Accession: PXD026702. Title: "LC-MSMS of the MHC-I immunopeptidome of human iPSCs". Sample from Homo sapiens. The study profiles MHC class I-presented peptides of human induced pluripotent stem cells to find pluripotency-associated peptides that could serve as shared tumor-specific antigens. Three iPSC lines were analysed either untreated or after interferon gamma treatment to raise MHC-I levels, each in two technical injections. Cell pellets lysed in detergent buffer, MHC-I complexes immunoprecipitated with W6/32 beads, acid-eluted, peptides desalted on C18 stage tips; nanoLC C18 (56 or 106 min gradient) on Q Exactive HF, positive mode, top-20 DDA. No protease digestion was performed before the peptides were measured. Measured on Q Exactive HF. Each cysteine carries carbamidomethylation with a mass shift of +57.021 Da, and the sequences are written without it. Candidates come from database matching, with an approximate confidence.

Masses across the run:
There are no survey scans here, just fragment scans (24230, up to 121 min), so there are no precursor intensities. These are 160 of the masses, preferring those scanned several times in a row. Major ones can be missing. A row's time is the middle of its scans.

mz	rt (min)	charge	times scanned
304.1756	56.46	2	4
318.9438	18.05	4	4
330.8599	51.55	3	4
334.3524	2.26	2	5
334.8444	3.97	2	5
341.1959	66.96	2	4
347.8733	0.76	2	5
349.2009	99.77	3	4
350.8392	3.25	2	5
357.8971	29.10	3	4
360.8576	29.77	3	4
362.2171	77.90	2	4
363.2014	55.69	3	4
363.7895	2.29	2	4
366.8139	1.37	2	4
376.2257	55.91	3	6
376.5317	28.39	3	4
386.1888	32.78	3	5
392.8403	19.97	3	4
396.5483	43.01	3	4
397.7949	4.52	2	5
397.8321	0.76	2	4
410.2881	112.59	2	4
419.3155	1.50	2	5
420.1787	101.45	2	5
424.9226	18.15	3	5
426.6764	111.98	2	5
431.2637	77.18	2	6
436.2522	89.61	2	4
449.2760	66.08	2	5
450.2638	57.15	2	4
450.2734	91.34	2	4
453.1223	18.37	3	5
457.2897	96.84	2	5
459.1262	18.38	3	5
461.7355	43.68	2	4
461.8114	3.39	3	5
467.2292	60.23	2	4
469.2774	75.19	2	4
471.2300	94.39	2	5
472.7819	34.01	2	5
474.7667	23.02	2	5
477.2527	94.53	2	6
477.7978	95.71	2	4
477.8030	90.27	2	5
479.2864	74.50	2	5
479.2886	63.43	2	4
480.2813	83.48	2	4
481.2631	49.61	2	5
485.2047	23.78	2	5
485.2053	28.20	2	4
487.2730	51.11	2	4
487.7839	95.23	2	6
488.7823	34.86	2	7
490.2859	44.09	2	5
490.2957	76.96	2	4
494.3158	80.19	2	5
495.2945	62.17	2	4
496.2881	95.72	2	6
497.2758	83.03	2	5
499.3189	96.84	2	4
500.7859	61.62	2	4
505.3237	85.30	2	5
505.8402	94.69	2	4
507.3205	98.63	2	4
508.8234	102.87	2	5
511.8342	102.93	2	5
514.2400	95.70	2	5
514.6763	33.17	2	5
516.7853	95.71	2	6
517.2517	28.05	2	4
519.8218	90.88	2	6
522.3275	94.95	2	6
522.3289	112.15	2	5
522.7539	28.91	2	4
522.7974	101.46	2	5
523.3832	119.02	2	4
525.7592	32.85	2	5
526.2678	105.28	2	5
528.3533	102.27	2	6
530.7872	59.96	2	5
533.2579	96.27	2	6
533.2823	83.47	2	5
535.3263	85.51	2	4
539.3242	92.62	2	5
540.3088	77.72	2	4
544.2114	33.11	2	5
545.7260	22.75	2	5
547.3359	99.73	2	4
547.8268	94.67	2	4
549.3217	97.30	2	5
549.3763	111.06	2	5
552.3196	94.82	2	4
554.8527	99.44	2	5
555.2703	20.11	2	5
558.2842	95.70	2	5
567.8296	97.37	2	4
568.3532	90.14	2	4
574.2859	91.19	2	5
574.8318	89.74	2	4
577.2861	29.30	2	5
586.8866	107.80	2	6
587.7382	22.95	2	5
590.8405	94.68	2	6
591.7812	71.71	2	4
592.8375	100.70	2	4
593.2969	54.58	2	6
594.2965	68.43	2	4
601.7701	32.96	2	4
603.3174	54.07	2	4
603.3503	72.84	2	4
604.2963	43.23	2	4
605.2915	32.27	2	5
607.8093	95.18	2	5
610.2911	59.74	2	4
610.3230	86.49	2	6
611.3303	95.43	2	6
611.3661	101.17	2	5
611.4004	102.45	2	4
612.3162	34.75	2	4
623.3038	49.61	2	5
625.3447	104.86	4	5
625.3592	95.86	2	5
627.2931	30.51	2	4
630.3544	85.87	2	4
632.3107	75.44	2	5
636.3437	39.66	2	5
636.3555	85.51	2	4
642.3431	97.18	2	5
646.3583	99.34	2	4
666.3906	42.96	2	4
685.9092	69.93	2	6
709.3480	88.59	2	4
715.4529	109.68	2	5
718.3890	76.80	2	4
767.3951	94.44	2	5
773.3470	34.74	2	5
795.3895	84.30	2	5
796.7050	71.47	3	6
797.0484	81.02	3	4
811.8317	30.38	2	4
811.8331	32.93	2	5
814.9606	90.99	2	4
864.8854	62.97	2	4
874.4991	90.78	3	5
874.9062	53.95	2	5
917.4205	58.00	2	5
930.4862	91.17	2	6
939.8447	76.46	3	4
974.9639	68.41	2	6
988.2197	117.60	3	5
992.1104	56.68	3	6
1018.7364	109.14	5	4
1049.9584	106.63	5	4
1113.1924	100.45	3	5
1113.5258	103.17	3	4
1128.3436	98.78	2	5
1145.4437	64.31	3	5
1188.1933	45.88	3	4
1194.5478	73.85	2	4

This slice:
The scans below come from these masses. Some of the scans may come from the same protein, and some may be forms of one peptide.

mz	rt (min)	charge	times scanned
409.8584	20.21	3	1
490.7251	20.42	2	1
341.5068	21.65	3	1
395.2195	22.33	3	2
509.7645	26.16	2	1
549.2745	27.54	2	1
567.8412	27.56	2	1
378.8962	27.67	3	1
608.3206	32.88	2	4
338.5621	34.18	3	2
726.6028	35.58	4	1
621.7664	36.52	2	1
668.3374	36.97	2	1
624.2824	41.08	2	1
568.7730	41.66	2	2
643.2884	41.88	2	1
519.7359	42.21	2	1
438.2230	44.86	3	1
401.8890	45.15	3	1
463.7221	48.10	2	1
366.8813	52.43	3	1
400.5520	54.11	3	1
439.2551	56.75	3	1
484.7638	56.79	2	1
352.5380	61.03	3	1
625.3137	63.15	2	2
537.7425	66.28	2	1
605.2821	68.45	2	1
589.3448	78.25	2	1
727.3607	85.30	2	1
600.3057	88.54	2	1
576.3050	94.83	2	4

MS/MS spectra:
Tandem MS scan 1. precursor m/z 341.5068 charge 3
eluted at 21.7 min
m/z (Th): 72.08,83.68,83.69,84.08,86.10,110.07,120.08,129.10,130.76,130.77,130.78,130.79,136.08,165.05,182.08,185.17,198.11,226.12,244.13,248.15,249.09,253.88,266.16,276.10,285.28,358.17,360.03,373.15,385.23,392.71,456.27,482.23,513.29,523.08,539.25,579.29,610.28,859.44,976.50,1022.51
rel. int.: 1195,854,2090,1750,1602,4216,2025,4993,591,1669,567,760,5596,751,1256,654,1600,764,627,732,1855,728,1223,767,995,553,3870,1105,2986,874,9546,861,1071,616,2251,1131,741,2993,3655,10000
Marked peaks: y(1) +Y (182.08), y(4) +DKG (482.23), y(5) +G (539.25), y(6) +A (610.28), b(2) +HK (266.16), b(7)(2+) (392.71), b(2)-18 (248.15), b(3)-18(2+) (198.11), a(3) (385.23), prec (1022.51), internal-GDKG (358.17), imm K-17 (84.08), imm H (110.07), imm F (120.08), imm Y (136.08)
Sequence: HKFAGDKGY
Conf.: firm, 98%
Close rivals: nothing close
Protein: Protein S100-A10 (S100A10, P60903)

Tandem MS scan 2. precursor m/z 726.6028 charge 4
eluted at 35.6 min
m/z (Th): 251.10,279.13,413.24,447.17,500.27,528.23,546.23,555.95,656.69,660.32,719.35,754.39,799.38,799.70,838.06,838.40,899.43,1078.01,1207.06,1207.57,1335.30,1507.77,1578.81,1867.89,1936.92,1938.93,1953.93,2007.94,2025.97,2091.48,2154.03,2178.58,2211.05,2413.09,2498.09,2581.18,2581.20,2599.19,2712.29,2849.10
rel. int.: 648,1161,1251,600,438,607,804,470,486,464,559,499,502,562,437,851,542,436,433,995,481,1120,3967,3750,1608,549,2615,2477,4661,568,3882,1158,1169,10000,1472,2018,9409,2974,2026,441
Marked peaks: nothing assigned
Sequence: no confident match

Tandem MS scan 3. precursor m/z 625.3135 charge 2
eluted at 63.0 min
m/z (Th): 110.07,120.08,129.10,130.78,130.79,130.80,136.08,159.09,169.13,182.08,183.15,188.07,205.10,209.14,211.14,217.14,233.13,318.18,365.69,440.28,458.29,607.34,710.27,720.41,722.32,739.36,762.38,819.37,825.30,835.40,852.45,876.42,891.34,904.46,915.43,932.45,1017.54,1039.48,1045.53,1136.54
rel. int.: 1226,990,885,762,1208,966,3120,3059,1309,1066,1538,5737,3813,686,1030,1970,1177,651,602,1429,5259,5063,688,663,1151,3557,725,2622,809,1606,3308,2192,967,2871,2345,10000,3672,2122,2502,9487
Marked peaks: y(1) +W (205.10), y(2) +I (318.18), y(6) (762.38), y(7) +N (876.42), y(8) +Y (1039.48), y(9) +P (1136.54), b(2) +LP (211.14), b(8) (932.45), b(9) +I (1045.53), b(8)-17 (915.43), a(2) (183.15), a(9) (1017.54), imm Y (136.08), imm W (159.09)
Sequence: LPYNNKSDIW
Conf.: firm, 99%
Close rivals: nothing close
Protein: Serine/threonine-protein kinase Nek3 (NEK3, P51956)

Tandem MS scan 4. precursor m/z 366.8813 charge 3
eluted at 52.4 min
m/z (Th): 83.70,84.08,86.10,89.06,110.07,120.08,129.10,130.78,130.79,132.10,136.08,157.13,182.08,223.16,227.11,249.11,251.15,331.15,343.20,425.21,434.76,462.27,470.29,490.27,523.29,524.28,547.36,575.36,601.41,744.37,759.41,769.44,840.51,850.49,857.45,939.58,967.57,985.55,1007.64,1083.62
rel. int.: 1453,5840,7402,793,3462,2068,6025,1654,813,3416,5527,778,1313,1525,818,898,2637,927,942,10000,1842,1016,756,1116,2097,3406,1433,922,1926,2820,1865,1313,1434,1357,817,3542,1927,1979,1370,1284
Marked peaks: y(1) +Y (182.08), y(3) +SR (425.21), y(4) +V (524.28), y(6) +GY (744.37), y(7) +L (857.45), y(8) +K (985.55), b(5) (575.36), a(5) (547.36), internal-KLGY (462.27), imm K-17 (84.08), imm L/I (86.10), imm Y (136.08)
Sequence: LKLGYVSRY
Conf.: firm, 99%
Close rivals: nothing close
Protein: Eukaryotic translation initiation factor 3 subunit D (EIF3D, O15371)

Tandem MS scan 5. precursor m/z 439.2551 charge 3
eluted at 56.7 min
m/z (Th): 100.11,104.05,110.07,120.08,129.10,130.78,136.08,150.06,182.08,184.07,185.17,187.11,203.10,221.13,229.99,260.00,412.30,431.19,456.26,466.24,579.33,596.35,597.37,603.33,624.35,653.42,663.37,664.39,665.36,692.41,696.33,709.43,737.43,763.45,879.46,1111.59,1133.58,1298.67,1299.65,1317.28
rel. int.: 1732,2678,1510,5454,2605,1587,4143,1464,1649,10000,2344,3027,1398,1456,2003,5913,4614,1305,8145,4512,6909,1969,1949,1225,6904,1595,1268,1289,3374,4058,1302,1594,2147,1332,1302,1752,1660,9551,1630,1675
Marked peaks: y(1) +Y (182.08), y(3) +QR (466.24), y(4) +L (579.33), y(5) +L (692.41), y(6) +A (763.45), b(4) (456.26), b(6) +PA (624.35), b(7) +L (737.43), a(6) (596.35), a(7) (709.43), imm Y (136.08)
Sequence: RAVEPALLQRY
Conf.: firm, 99%
Close rivals: nothing close
Protein: Chondroitin sulfate synthase 2 (CHPF, Q8IZ52)

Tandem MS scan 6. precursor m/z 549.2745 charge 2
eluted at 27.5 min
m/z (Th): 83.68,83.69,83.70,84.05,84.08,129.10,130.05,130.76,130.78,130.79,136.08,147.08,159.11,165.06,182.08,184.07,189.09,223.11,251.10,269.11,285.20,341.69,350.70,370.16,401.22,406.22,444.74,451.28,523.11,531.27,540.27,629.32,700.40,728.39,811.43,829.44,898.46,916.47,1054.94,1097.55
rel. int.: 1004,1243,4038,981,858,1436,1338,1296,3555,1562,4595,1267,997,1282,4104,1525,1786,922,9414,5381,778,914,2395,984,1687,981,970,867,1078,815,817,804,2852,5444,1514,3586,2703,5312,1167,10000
Marked peaks: y(1) +Y (182.08), y(2) +S (269.11), y(3) +T (370.16), b(2) +RK (285.20), b(5) +PCS (629.32), b(6) +V (728.39), b(7) +T (829.44), b(8) +S (916.47), y(2)-18 (251.10), b(7)-18 (811.43), b(7)-18(2+) (406.22), b(8)-18 (898.46), a(6) (700.40), prec-18(2+) (540.27), prec (1097.55), internal-TS (189.09), imm K-17 (84.08), imm Y (136.08)
Sequence: RKPCSVTSY
Conf.: good, 95%
Close rivals: nothing close
Protein: Epithelial sodium channel subunit alpha (SCNN1A, P37088)

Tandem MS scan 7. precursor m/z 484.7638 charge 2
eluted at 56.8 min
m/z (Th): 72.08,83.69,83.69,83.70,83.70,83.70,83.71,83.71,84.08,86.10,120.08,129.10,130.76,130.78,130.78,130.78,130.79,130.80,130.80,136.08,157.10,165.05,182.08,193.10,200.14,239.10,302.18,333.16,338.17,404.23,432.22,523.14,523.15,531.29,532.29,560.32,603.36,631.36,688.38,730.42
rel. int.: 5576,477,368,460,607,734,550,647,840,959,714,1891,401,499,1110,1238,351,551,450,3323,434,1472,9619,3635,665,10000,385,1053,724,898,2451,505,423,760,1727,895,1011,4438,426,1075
Marked peaks: y(1) +Y (182.08), y(2) +G (239.10), y(3) +V (338.17), b(2) +AK (200.14), b(6) (532.29), b(7) +V (631.36), b(8) +V (730.42), a(7) (603.36), internal-VG-28 (129.10), internal-VG (157.10), internal-AGGF (333.16), imm V (72.08), imm K-17 (84.08), imm F (120.08), imm Y (136.08)
Sequence: AKAGGFVVGY
Conf.: firm, 99%
Close rivals: nothing close
Protein: Exportin-5 (XPO5, Q9HAV4)

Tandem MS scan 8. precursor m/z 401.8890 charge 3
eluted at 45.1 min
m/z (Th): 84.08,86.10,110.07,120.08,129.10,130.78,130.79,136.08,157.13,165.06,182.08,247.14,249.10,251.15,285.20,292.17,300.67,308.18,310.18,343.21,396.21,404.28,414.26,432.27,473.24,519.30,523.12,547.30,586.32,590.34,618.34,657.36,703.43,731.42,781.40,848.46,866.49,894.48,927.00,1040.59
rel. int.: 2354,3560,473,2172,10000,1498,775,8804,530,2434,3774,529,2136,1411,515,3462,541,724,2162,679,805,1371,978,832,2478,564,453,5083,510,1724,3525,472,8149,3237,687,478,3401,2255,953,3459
Marked peaks: y(1) +Y (182.08), y(2) +K (310.18), y(3) +Y (473.24), y(4) +I (586.32), y(5) +A (657.36), b(2) +RK (285.20), b(3) +F (432.27), b(4) +D (547.30), b(5) +A (618.34), b(6) +I (731.42), b(7) +Y (894.48), y(2)-18 (292.17), b(3)-18 (414.26), b(5)-18(2+) (300.67), a(3) (404.28), a(4) (519.30), a(5) (590.34), a(6) (703.43), a(7) (866.49), prec-17(3+) (396.21), imm K-17 (84.08), imm L/I (86.10), imm F (120.08), imm Y (136.08)
Sequence: RKFDAIYKY
Conf.: firm, 99%
Close rivals: nothing close
Protein: Nucleolar MIF4G domain-containing protein 1 (NOM1, Q5C9Z4)

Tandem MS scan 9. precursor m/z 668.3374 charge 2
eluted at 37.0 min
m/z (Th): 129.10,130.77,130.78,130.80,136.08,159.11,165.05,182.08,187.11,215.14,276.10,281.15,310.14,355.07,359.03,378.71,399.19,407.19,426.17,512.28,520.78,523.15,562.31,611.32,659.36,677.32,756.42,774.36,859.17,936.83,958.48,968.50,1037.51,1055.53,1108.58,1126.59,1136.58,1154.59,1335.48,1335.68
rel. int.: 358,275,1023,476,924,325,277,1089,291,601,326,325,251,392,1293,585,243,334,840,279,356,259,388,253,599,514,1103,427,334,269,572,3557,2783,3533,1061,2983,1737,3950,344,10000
Marked peaks: y(1) +Y (182.08), y(2) +V (281.15), y(6) (677.32), y(7) +P (774.36), b(5) (562.31), b(6) +P (659.36), b(7) +P (756.42), b(7)(2+) (378.71), b(9) +PD (968.50), b(10) +S (1055.53), b(11) +V (1154.59), b(10)-18 (1037.51), b(11)-18 (1136.58), a(11) (1126.59), prec (1335.68), internal-SV-28 (159.11), internal-SV (187.11), internal-PPD (310.14), internal-PDSV (399.19), internal-PPPD (407.19), imm Y (136.08)
Sequence: RKYGGPPPDSVY
Conf.: firm, 99%
Close rivals: nothing close
Protein: Heterogeneous nuclear ribonucleoprotein R (HNRNPR, O43390) (or a close relative)

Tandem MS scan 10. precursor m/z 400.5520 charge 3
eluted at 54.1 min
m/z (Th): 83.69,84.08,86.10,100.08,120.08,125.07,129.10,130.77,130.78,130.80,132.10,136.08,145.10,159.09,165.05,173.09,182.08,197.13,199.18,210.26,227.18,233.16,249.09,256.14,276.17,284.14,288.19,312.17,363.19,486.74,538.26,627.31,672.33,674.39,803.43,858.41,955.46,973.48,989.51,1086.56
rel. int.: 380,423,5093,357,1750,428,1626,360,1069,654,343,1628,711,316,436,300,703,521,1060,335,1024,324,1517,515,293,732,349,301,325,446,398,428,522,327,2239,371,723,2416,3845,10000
Marked peaks: y(1) +I (132.10), y(5) (674.39), y(6) +E (803.43), y(7) +W (989.51), y(8) +P (1086.56), y(7)-17(2+) (486.74), internal-PW-28 (256.14), internal-PW (284.14), imm K-17 (84.08), imm L/I (86.10), imm W (159.09)
Sequence: LPWEEREKI
Conf.: firm, 99%
Close rivals: nothing close
Protein: Histone-lysine N-methyltransferase 2A (KMT2A, Q03164)

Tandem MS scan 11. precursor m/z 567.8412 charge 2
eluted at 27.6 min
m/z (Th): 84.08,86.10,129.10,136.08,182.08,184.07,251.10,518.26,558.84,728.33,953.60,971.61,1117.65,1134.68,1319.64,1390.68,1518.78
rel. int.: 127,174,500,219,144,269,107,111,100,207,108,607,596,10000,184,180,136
Marked peaks: y(1) +Y (182.08), b(8) (953.60), prec-18(2+) (558.84), prec (1134.68), imm K-17 (84.08), imm L/I (86.10), imm Y (136.08)
Sequence: LKRQGRTLY
Conf.: tentative, 60%
Close rivals: another sequence or form (tentative, 40%)
Protein: Histone H4 (H4C1, P62805), if the peptide is right

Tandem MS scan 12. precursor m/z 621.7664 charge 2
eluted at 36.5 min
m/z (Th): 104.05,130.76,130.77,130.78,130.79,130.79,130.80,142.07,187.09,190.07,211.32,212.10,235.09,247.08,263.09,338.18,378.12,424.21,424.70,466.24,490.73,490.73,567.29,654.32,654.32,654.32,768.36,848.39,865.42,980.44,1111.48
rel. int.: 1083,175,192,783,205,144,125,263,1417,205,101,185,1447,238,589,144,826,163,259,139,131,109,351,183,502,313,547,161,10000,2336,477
Marked peaks: y(2) +RY (338.18), y(3) +Q (466.24), y(4) +T (567.29), y(5) +S (654.32), y(6) +N (768.36), y(7) +P (865.42), y(8) +D (980.44), y(8)(2+) (490.73), y(9) +M (1111.48), b(2) +MM (263.09), b(3) +D (378.12), y(7)-17 (848.39), y(7)-18(2+) (424.21), y(7)-17(2+) (424.70), a(2) (235.09), internal-PN (212.10), internal-MD (247.08), imm M (104.05)
Sequence: MMDPNSTQRY
Conf.: firm, 99%
Close rivals: nothing close
Protein: Exportin-5 (XPO5, Q9HAV4)

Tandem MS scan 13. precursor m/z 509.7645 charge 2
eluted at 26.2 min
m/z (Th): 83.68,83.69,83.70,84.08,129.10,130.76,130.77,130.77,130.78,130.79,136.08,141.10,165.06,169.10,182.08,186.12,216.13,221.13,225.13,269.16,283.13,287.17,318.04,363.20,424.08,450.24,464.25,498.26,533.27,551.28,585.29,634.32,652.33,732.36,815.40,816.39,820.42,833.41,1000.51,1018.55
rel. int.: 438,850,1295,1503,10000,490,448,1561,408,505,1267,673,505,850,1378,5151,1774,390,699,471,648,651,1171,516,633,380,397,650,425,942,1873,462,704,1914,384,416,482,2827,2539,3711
Marked peaks: y(1) +Y (182.08), y(2) +T (283.13), y(4) +KS (498.26), y(5) +S (585.29), y(6) +F (732.36), y(7) +T (833.41), b(2) +GK (186.12), b(3) +T (287.17), y(7)-18 (815.40), b(2)-17 (169.10), b(3)-18 (269.16), b(8)-17 (820.42), internal-FSK (363.20), internal-FSKS (450.24), internal-KTFS (464.25), imm K-17 (84.08), imm Y (136.08)
Sequence: GKTFSKSTY
Conf.: firm, 99%
Close rivals: nothing close
Protein: Zinc finger protein 805 (ZNF805, Q5CZA5)

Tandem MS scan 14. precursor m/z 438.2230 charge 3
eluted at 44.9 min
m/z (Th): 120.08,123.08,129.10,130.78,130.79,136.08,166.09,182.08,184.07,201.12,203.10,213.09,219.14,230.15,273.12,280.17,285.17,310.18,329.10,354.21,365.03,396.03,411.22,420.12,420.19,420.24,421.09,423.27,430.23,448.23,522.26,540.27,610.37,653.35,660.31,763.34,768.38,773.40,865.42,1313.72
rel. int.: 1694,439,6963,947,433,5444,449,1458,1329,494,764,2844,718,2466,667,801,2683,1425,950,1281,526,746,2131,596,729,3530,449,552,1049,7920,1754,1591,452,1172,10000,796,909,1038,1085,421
Marked peaks: y(1) +Y (182.08), y(2) +K (310.18), y(3) +T (411.22), y(4) +E (540.27), y(5) +L (653.35), y(6) +D (768.38), y(7) +P (865.42), b(2) +RQ (285.17), b(3) +Y (448.23), b(5) +PD (660.31), b(6) +L (773.40), y(4)-18 (522.26), b(3)-18 (430.23), a(3) (420.24), internal-PD (213.09), internal-TK (230.15), imm Y (136.08)
Sequence: RQYPDLETKY
Conf.: firm, 99%
Close rivals: nothing close
Protein: Zinc finger protein 82 homolog (ZFP82, Q8N141)

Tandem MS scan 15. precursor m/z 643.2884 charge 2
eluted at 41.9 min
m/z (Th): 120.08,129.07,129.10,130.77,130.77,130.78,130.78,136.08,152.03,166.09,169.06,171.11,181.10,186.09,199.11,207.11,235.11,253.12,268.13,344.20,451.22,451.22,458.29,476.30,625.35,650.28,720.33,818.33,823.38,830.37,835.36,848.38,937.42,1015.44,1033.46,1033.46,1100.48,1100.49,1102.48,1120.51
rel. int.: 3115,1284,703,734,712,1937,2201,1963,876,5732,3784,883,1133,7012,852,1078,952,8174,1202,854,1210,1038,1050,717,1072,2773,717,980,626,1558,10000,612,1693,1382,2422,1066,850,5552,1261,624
Marked peaks: y(1) +F (166.09), y(2) +S (253.12), y(4) +PT (451.22), y(7) +KED (823.38), y(8) +N (937.42), y(9) +Y (1100.49), b(2) +GQ (186.09), b(6) (720.33), b(7) +D (835.36), b(9) +PT (1033.46), y(2)-18 (235.11), b(2)-17 (169.06), b(7)-17 (818.33), b(9)-18 (1015.44), b(10)-18 (1102.48), internal-PT-28 (171.11), internal-PT-18 (181.10), internal-PT (199.11), imm F (120.08), imm Y (136.08)
Sequence: GQYNKEDPTSF
Conf.: firm, 99%
Close rivals: nothing close
Protein: Protein transport protein Sec23B (SEC23B, Q15437)

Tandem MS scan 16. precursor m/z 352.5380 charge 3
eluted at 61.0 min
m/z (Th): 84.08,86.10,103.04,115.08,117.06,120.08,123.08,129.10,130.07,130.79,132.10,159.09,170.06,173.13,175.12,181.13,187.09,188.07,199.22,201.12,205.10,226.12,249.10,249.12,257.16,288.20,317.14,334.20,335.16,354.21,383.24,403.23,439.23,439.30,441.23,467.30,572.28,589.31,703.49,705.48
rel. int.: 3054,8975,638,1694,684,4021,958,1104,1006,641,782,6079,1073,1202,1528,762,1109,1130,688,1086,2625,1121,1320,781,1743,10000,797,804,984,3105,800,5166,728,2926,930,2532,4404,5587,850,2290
Marked peaks: y(1) +R (175.12), y(2) +L (288.20), y(3) +D (403.23), y(4) +W (589.31), b(3) +KAG (257.16), b(4) +P (354.21), b(5) +I (467.30), y(4)-17 (572.28), a(5) (439.30), internal-AGP (226.12), imm K-17 (84.08), imm L/I (86.10), imm W (159.09)
Sequence: KAGPIWDLR
Conf.: firm, 99%
Close rivals: nothing close
Protein: Heterogeneous nuclear ribonucleoprotein R (HNRNPR, O43390) (or a close relative)

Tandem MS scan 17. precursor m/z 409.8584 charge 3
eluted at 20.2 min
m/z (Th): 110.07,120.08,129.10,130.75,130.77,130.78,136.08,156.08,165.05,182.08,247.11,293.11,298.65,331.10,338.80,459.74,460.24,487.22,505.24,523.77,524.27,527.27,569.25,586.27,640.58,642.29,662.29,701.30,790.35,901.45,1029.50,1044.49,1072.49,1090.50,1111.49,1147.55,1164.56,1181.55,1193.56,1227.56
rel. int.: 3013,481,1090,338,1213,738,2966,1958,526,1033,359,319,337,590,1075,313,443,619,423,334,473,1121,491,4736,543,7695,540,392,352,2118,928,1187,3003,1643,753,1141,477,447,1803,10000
Marked peaks: y(1) +H (156.08), y(5) (527.27), y(6) +D (642.29), b(4) (586.27), b(5) +D (701.30), b(9) (1072.49), b(4)-17 (569.25), a(9) (1044.49), prec (1227.56), imm H (110.07)
Sequence: RQWDDRGTGH
Conf.: good, 90%
Close rivals: nothing close
Protein: Serine/threonine-protein phosphatase 4 regulatory subunit 3A (PPP4R3A, Q6IN85) (or a close relative)

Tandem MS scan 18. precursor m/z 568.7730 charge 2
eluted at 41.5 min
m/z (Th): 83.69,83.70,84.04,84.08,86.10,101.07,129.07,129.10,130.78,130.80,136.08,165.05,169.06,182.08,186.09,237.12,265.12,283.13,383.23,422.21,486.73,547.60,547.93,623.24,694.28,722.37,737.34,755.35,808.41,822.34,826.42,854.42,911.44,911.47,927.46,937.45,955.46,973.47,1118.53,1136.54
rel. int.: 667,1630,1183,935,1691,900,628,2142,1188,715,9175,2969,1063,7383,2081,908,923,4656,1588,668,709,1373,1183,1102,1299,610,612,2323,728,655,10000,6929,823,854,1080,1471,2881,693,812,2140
Marked peaks: y(1) +Y (182.08), y(2) +T (283.13), y(8) (973.47), b(6) (755.35), b(7) +V (854.42), b(8) +T (955.46), y(2)-18 (265.12), b(6)-18 (737.34), b(8)-18 (937.45), a(7) (826.42), a(8) (927.46), prec (1136.54), imm Q-17 (84.04), imm Q (101.07), imm Y (136.08)
Sequence: YGYRQSVTY
Conf.: firm, 99%
Close rivals: nothing close
Protein: Complement decay-accelerating factor (CD55, P08174)

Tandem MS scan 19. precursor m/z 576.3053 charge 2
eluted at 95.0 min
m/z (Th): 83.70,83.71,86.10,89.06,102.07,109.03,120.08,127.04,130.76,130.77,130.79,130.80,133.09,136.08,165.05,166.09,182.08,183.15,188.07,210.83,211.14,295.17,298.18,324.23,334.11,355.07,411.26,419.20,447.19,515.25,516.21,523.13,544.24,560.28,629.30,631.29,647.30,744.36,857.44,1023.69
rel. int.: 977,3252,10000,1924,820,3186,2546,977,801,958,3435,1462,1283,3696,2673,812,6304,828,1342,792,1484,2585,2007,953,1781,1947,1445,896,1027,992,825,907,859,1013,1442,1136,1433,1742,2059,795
Marked peaks: y(1) +Y (182.08), y(2) +L (295.17), b(3) +MSD (334.11), b(4) +L (447.19), b(5) +L (560.28), b(6) +S (647.30), b(7) +P (744.36), b(8) +L (857.44), b(6)-18 (629.30), a(4) (419.20), internal-PL-28 (183.15), internal-PL (211.14), internal-LSP (298.18), internal-PLL (324.23), internal-LLSP (411.26), imm L/I (86.10), imm Y (136.08)
Sequence: MSDLLSPLLY
Conf.: tentative, 50%
Close rivals: MSDLLSPILY (tentative, 50%)
Protein: TBC1 domain family member 15 (TBC1D15, Q8TC07) (or a close relative)

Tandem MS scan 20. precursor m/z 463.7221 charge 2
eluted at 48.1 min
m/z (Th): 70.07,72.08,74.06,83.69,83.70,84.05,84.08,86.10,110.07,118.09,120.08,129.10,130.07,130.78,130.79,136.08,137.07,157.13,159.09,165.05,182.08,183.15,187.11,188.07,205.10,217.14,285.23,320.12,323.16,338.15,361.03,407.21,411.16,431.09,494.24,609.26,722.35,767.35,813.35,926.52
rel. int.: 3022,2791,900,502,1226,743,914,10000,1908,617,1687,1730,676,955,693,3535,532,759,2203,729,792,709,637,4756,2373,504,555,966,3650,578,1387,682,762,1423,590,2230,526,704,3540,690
Marked peaks: y(1) +W (205.10), y(2) +D (320.12), y(6) (813.35), b(4) (494.24), b(6) +LD (722.35), imm E-18 (84.05), imm L/I (86.10), imm H (110.07), imm W (159.09)
Sequence: INEHLDW
Conf.: fair, 65%
Close rivals: IHQDLDW (speculative, 5%); another sequence or form (speculative, 30%)

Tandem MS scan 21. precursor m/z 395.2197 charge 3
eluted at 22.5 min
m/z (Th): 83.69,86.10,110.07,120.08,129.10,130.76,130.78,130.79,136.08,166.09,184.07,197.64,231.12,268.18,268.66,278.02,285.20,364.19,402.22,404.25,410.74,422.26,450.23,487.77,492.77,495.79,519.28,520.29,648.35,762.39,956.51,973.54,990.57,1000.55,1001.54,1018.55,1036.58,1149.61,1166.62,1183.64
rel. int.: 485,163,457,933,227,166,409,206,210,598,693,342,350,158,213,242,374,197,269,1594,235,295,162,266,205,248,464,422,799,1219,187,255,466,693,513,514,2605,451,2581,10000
Marked peaks: y(1) +F (166.09), y(3) +PT (364.19), y(4) +R (520.29), y(5) +Q (648.35), y(6) +N (762.39), y(7)(2+) +H (450.23), b(2) +RK (285.20), b(3) +H (422.26), b(4)(2+) +N (268.66), b(6)(2+) +QR (410.74), b(8) +PT (1018.55), b(2)-17 (268.18), b(3)-18 (404.25), b(4)-17 (519.28), b(6)-17(2+) (402.22), b(8)-18 (1000.55), b(8)-17 (1001.54), a(8) (990.57), prec (1183.64), imm H (110.07), imm F (120.08)
Sequence: RKHNQRPTF
Conf.: firm, 99%
Close rivals: nothing close
Protein: Filamin-A (FLNA, P21333)

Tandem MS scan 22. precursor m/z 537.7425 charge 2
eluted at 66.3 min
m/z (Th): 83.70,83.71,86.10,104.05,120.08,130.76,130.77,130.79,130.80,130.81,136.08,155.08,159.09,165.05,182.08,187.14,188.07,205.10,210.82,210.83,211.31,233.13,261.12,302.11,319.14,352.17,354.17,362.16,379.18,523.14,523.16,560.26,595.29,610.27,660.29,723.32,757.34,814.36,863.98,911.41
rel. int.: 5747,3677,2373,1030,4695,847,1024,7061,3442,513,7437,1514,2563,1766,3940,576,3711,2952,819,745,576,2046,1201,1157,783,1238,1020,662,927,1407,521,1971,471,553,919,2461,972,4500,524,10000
Marked peaks: y(1) +W (205.10), y(2) +F (352.17), y(5) +GNH (660.29), y(6) +P (757.34), y(6)(2+) (379.18), y(7) +G (814.36), y(8) +P (911.41), b(2) +YP (261.12), b(7) (723.32), b(7)(2+) (362.16), a(2) (233.13), internal-PG (155.08), internal-PGPGNH (560.26), imm F (120.08), imm Y (136.08), imm W (159.09)
Sequence: YPGPGNHFW
Conf.: firm, 99%
Close rivals: nothing close
Protein: G/T mismatch-specific thymine DNA glycosylase (TDG, Q13569)

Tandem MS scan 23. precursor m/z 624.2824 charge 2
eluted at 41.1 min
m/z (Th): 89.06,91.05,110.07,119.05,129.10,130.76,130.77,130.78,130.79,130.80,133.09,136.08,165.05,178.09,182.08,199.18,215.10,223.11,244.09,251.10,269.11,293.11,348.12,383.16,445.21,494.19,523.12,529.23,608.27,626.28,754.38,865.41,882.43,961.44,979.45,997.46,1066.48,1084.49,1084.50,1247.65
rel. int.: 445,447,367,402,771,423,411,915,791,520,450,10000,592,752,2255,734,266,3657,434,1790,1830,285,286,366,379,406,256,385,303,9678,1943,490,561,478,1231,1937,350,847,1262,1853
Marked peaks: y(1) +Y (182.08), y(2) +S (269.11), y(4) +PY (529.23), y(5) +P (626.28), y(6) +K (754.38), y(7) +Q (882.43), y(8) +D (997.46), y(9) +S (1084.50), b(2) +YS (251.10), b(4) +DQ (494.19), b(8) (979.45), b(9) +S (1066.48), y(5)-18 (608.27), y(7)-17 (865.41), b(3)-18 (348.12), b(8)-18 (961.44), a(2) (223.11), internal-DQ (244.09), internal-PPYS (445.21), imm Y (136.08)
Sequence: YSDQKPPYSY
Conf.: firm, 99%
Close rivals: nothing close
Protein: Forkhead box protein B1 (FOXB1, Q99853) (or a close relative)

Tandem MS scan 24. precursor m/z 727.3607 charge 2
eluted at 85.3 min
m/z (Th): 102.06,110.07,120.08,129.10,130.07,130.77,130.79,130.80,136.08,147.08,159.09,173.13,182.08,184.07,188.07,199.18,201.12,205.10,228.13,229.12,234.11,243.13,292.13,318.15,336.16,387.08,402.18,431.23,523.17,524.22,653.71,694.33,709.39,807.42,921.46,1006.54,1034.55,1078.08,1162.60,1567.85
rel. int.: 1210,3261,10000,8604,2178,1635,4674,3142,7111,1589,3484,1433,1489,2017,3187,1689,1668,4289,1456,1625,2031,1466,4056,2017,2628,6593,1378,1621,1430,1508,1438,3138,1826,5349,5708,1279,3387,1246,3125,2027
Marked peaks: y(1) +W (205.10), y(2) +S (292.13), b(4) (524.22), b(6) +VA (694.33), b(7) +L (807.42), b(9) +GG (921.46), b(10) +L (1034.55), b(11) +Q (1162.60), y(3)-18 (402.18), internal-LGG (228.13), imm E (102.06), imm H (110.07), imm W (159.09)
Sequence: HAWEVALGGLQSW
Conf.: good, 90%
Close rivals: nothing close
Protein: E3 ubiquitin-protein ligase TRIM35 (TRIM35, Q9UPQ4)

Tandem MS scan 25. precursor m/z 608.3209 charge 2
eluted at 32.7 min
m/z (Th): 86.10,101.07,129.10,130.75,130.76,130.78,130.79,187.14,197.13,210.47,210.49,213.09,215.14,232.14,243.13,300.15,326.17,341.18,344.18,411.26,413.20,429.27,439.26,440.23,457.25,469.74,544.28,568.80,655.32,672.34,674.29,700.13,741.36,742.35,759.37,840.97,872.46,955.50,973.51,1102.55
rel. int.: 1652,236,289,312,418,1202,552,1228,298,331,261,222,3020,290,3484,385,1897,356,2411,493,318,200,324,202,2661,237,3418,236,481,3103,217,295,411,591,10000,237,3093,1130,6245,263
Marked peaks: y(2) +GR (232.14), y(4) +PQ (457.25), y(5) +S (544.28), y(8) +LSQ (872.46), y(9) +T (973.51), y(10) +E (1102.55), b(2) +LE (243.13), b(3) +T (344.18), y(4)-17 (440.23), y(9)-18 (955.50), b(3)-18 (326.17), b(4)-18 (439.26), a(2) (215.14), imm L/I (86.10), imm Q (101.07)
Sequence: LETLSQSPQGR
Conf.: firm, 99%
Close rivals: nothing close
Protein: Poly(rC)-binding protein 1 (PCBP1, Q15365)

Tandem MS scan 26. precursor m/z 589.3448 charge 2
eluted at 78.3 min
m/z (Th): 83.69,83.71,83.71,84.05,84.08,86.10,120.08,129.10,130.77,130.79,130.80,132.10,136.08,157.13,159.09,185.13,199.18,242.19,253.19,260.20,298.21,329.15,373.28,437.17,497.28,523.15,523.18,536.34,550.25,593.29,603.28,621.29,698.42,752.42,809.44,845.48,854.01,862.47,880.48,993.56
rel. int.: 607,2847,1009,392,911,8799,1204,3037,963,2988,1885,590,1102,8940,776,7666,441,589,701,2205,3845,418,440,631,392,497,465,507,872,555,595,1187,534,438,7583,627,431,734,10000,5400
Marked peaks: y(1) +L (132.10), y(2) +K (260.20), y(3) +L (373.28), y(4) +Y (536.34), y(6) +SE (752.42), y(7) +G (809.44), y(8) +A (880.48), y(9) +L (993.56), y(9)(2+) (497.28), b(2) +AL (185.13), b(3) +L (298.21), y(2)-18 (242.19), y(8)-18 (862.47), a(2) (157.13), internal-GSEY (437.17), imm E-18 (84.05), imm K-17 (84.08), imm L/I (86.10), imm Y (136.08)
Sequence: ALLAGSEYLKL
Conf.: firm, 99%
Close rivals: nothing close
Protein: Eukaryotic translation initiation factor 3 subunit D (EIF3D, O15371)

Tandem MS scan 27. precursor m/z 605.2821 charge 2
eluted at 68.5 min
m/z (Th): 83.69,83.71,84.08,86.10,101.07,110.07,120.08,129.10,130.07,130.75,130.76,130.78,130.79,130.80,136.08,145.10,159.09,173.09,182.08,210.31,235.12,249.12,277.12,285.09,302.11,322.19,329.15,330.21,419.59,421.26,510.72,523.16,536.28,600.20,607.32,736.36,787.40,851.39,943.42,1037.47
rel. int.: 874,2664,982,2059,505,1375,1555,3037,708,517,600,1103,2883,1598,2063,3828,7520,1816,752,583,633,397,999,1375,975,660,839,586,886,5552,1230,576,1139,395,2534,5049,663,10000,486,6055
Marked peaks: y(2) +RF (322.19), y(3) +V (421.26), y(4) +D (536.28), y(5) +A (607.32), y(6) +E (736.36), y(7) +D (851.39), y(8) +W (1037.47), b(2) +TA (173.09), y(8)-17(2+) (510.72), a(2) (145.10), internal-WD (302.11), imm F (120.08), imm W (159.09)
Sequence: TAWDEADVRF
Conf.: firm, 99%
Close rivals: nothing close
Protein: Glucose-6-phosphate exchanger SLC37A1 (SLC37A1, P57057)

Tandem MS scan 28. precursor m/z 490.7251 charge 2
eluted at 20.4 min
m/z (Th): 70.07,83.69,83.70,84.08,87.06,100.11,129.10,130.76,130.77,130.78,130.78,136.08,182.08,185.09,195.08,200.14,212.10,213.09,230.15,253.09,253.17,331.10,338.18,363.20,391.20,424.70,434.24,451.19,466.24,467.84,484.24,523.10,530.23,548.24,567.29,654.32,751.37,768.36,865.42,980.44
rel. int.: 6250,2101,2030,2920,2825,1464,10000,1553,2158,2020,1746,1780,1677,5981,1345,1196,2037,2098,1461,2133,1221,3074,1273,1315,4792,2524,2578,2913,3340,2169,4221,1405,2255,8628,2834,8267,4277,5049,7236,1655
Relative to scan 12, the neutral mass is about 262.08 Da lighter. Recurring here: scan 12's y(2), y(3), y(4), y(5), y(6) and y(7).
Marked peaks: y(1) +Y (182.08), y(2) +R (338.18), y(3) +Q (466.24), y(4) +T (567.29), y(5) +S (654.32), y(6) +N (768.36), y(7) +P (865.42), b(2) +DP (213.09), y(7)-17(2+) (424.70), b(2)-18 (195.08), a(2) (185.09), prec (980.44), imm P (70.07), imm N (87.06), imm Y (136.08)
Sequence: DPNSTQRY
Conf.: firm, 99%
Close rivals: nothing close
Protein: Exportin-5 (XPO5, Q9HAV4)

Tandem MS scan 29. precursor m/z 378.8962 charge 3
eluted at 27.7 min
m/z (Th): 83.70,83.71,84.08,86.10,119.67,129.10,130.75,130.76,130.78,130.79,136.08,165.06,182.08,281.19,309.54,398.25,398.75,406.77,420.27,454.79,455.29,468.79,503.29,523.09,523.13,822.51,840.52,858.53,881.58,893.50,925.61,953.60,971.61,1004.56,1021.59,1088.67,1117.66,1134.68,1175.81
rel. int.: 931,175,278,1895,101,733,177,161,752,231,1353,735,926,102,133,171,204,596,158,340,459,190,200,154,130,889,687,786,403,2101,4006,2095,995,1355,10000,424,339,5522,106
Marked peaks: y(1) +Y (182.08), y(7) (893.50), y(8) +K (1021.59), b(7) (840.52), b(8) +L (953.60), y(8)-17 (1004.56), b(7)-18 (822.51), b(8)-17(2+) (468.79), a(8) (925.61), prec (1134.68), imm K-17 (84.08), imm L/I (86.10), imm Y (136.08)
Sequence: LKRQGRTLY
Conf.: firm, 99%
Close rivals: nothing close
Protein: Histone H4 (H4C1, P62805)

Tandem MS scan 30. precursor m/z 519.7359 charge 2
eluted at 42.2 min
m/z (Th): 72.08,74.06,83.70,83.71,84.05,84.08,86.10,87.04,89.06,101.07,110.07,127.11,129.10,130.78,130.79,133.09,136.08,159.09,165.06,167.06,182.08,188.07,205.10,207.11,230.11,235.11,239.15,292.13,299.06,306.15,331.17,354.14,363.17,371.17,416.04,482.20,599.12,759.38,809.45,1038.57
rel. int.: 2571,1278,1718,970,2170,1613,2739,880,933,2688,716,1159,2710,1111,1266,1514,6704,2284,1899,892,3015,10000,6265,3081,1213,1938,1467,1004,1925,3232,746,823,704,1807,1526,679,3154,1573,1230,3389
Marked peaks: y(1) +W (205.10), y(2) +T (306.15), b(2) +YA (235.11), b(3) +Q (363.17), a(2) (207.11), internal-QGGQ (371.17), imm T (74.06), imm Q-17 (84.05), imm Q (101.07), imm Y (136.08), imm W (159.09)
Sequence: YAQGGQQTW
Conf.: firm, 98%
Close rivals: nothing close
Protein: Filamin-A (FLNA, P21333)

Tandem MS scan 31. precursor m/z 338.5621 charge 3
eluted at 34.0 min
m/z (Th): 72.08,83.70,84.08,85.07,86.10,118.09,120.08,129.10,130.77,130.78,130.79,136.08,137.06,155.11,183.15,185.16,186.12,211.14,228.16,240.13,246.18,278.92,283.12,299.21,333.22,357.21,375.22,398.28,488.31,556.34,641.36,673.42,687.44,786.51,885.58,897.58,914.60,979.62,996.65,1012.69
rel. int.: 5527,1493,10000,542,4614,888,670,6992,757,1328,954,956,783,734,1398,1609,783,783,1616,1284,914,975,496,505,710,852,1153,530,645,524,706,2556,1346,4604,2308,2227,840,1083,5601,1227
Marked peaks: y(1) +V (118.09), y(2) +K (246.18), y(3) +E (375.22), y(4) +I (488.31), y(6) +GK (673.42), y(7) +L (786.51), y(8) +V (885.58), b(4) (398.28), y(3)-18 (357.21), b(2)-17 (211.14), internal-LGK (299.21), imm V (72.08), imm K-17 (84.08), imm L/I (86.10)
Sequence: KVLGKIEKV
Conf.: firm, 99%
Close rivals: nothing close
Protein: Lipopolysaccharide-responsive and beige-like anchor protein (LRBA, P50851)

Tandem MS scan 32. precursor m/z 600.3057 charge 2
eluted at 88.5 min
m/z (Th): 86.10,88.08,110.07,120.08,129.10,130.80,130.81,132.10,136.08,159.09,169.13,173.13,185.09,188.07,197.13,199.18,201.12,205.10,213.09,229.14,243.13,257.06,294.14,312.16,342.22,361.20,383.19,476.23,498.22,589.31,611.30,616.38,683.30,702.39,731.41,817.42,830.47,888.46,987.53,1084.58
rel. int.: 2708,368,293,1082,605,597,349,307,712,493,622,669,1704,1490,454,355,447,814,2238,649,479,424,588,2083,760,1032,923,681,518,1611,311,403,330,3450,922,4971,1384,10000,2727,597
Marked peaks: y(1) +W (205.10), y(2) +R (361.20), y(3) +D (476.23), y(4) +L (589.31), y(5) +L (702.39), y(6) +D (817.42), y(7) +A (888.46), y(8) +V (987.53), y(9) +P (1084.58), b(2) +DP (213.09), b(3) +V (312.16), b(4) +A (383.19), b(5) +D (498.22), b(6) +L (611.30), b(3)-18 (294.14), a(2) (185.09), internal-PV-28 (169.13), internal-PV (197.13), imm L/I (86.10), imm W (159.09)
Sequence: DPVADLLDRW
Conf.: firm, 99%
Close rivals: nothing close
Protein: CTD small phosphatase-like protein (CTDSPL, O15194)

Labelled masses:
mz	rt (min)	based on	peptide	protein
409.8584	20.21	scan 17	RQWDDRGTGH	PPP4R3A (or a close relative)
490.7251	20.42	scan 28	DPNSTQRY	XPO5
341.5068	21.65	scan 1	HKFAGDKGY	S100A10
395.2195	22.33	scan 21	RKHNQRPTF	FLNA
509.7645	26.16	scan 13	GKTFSKSTY	ZNF805
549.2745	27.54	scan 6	RKPCSVTSY	SCNN1A
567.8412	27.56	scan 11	LKRQGRTLY (uncertain)	H4C1, if the peptide is right
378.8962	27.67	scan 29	LKRQGRTLY	H4C1
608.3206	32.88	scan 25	LETLSQSPQGR	PCBP1
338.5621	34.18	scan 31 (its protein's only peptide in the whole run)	KVLGKIEKV	LRBA (rests on one peptide)
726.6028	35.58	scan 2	no label	-
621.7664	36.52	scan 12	MMDPNSTQRY	XPO5
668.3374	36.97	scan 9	RKYGGPPPDSVY	HNRNPR (or a close relative)
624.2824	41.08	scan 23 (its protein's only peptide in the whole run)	YSDQKPPYSY	FOXB1 (or a close relative) (rests on one peptide)
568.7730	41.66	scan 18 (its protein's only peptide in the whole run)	YGYRQSVTY	CD55 (rests on one peptide)
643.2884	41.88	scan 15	GQYNKEDPTSF	SEC23B
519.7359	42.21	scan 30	YAQGGQQTW	FLNA
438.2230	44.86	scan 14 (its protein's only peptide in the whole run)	RQYPDLETKY	ZFP82 (rests on one peptide)
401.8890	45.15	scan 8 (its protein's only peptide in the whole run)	RKFDAIYKY	NOM1 (rests on one peptide)
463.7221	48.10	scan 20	INEHLDW (uncertain)	-
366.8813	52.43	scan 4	LKLGYVSRY	EIF3D
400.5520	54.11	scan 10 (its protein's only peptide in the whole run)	LPWEEREKI	KMT2A (rests on one peptide)
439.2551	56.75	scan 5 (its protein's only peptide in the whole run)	RAVEPALLQRY	CHPF (rests on one peptide)
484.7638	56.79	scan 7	AKAGGFVVGY	XPO5
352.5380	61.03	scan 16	KAGPIWDLR	HNRNPR (or a close relative)
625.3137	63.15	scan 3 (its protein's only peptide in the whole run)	LPYNNKSDIW	NEK3 (rests on one peptide)
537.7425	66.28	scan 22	YPGPGNHFW	TDG
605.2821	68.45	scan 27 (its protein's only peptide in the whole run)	TAWDEADVRF	SLC37A1 (rests on one peptide)
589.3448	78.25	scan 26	ALLAGSEYLKL	EIF3D
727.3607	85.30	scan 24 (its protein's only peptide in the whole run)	HAWEVALGGLQSW	TRIM35 (rests on one peptide)
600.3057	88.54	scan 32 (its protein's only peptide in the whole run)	DPVADLLDRW	CTDSPL (rests on one peptide)
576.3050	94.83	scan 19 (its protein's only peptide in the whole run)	MSDLLSPLLY (I or L uncertain)	TBC1D15 (or a close relative) (rests on one peptide)

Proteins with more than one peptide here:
- Scans 4 and 26: 2 peptides of Eukaryotic translation initiation factor 3 subunit D (EIF3D, O15371). These scans cover residues 439-455 of its 548 residues.
- Scans 7, 12 and 28: 3 peptides of Exportin-5 (XPO5, Q9HAV4). These scans cover residues 20-29 and 744-753 of its 1204 residues.
- Scans 9 and 16: 2 peptides of Heterogeneous nuclear ribonucleoprotein R (HNRNPR, O43390). These scans cover residues 145-156 and 187-195 of its 633 residues. Each could also come from a close relative.
- Scans 21 and 30: 2 peptides of Filamin-A (FLNA, P21333). These scans cover residues 91-99 and 1763-1771 of its 2647 residues.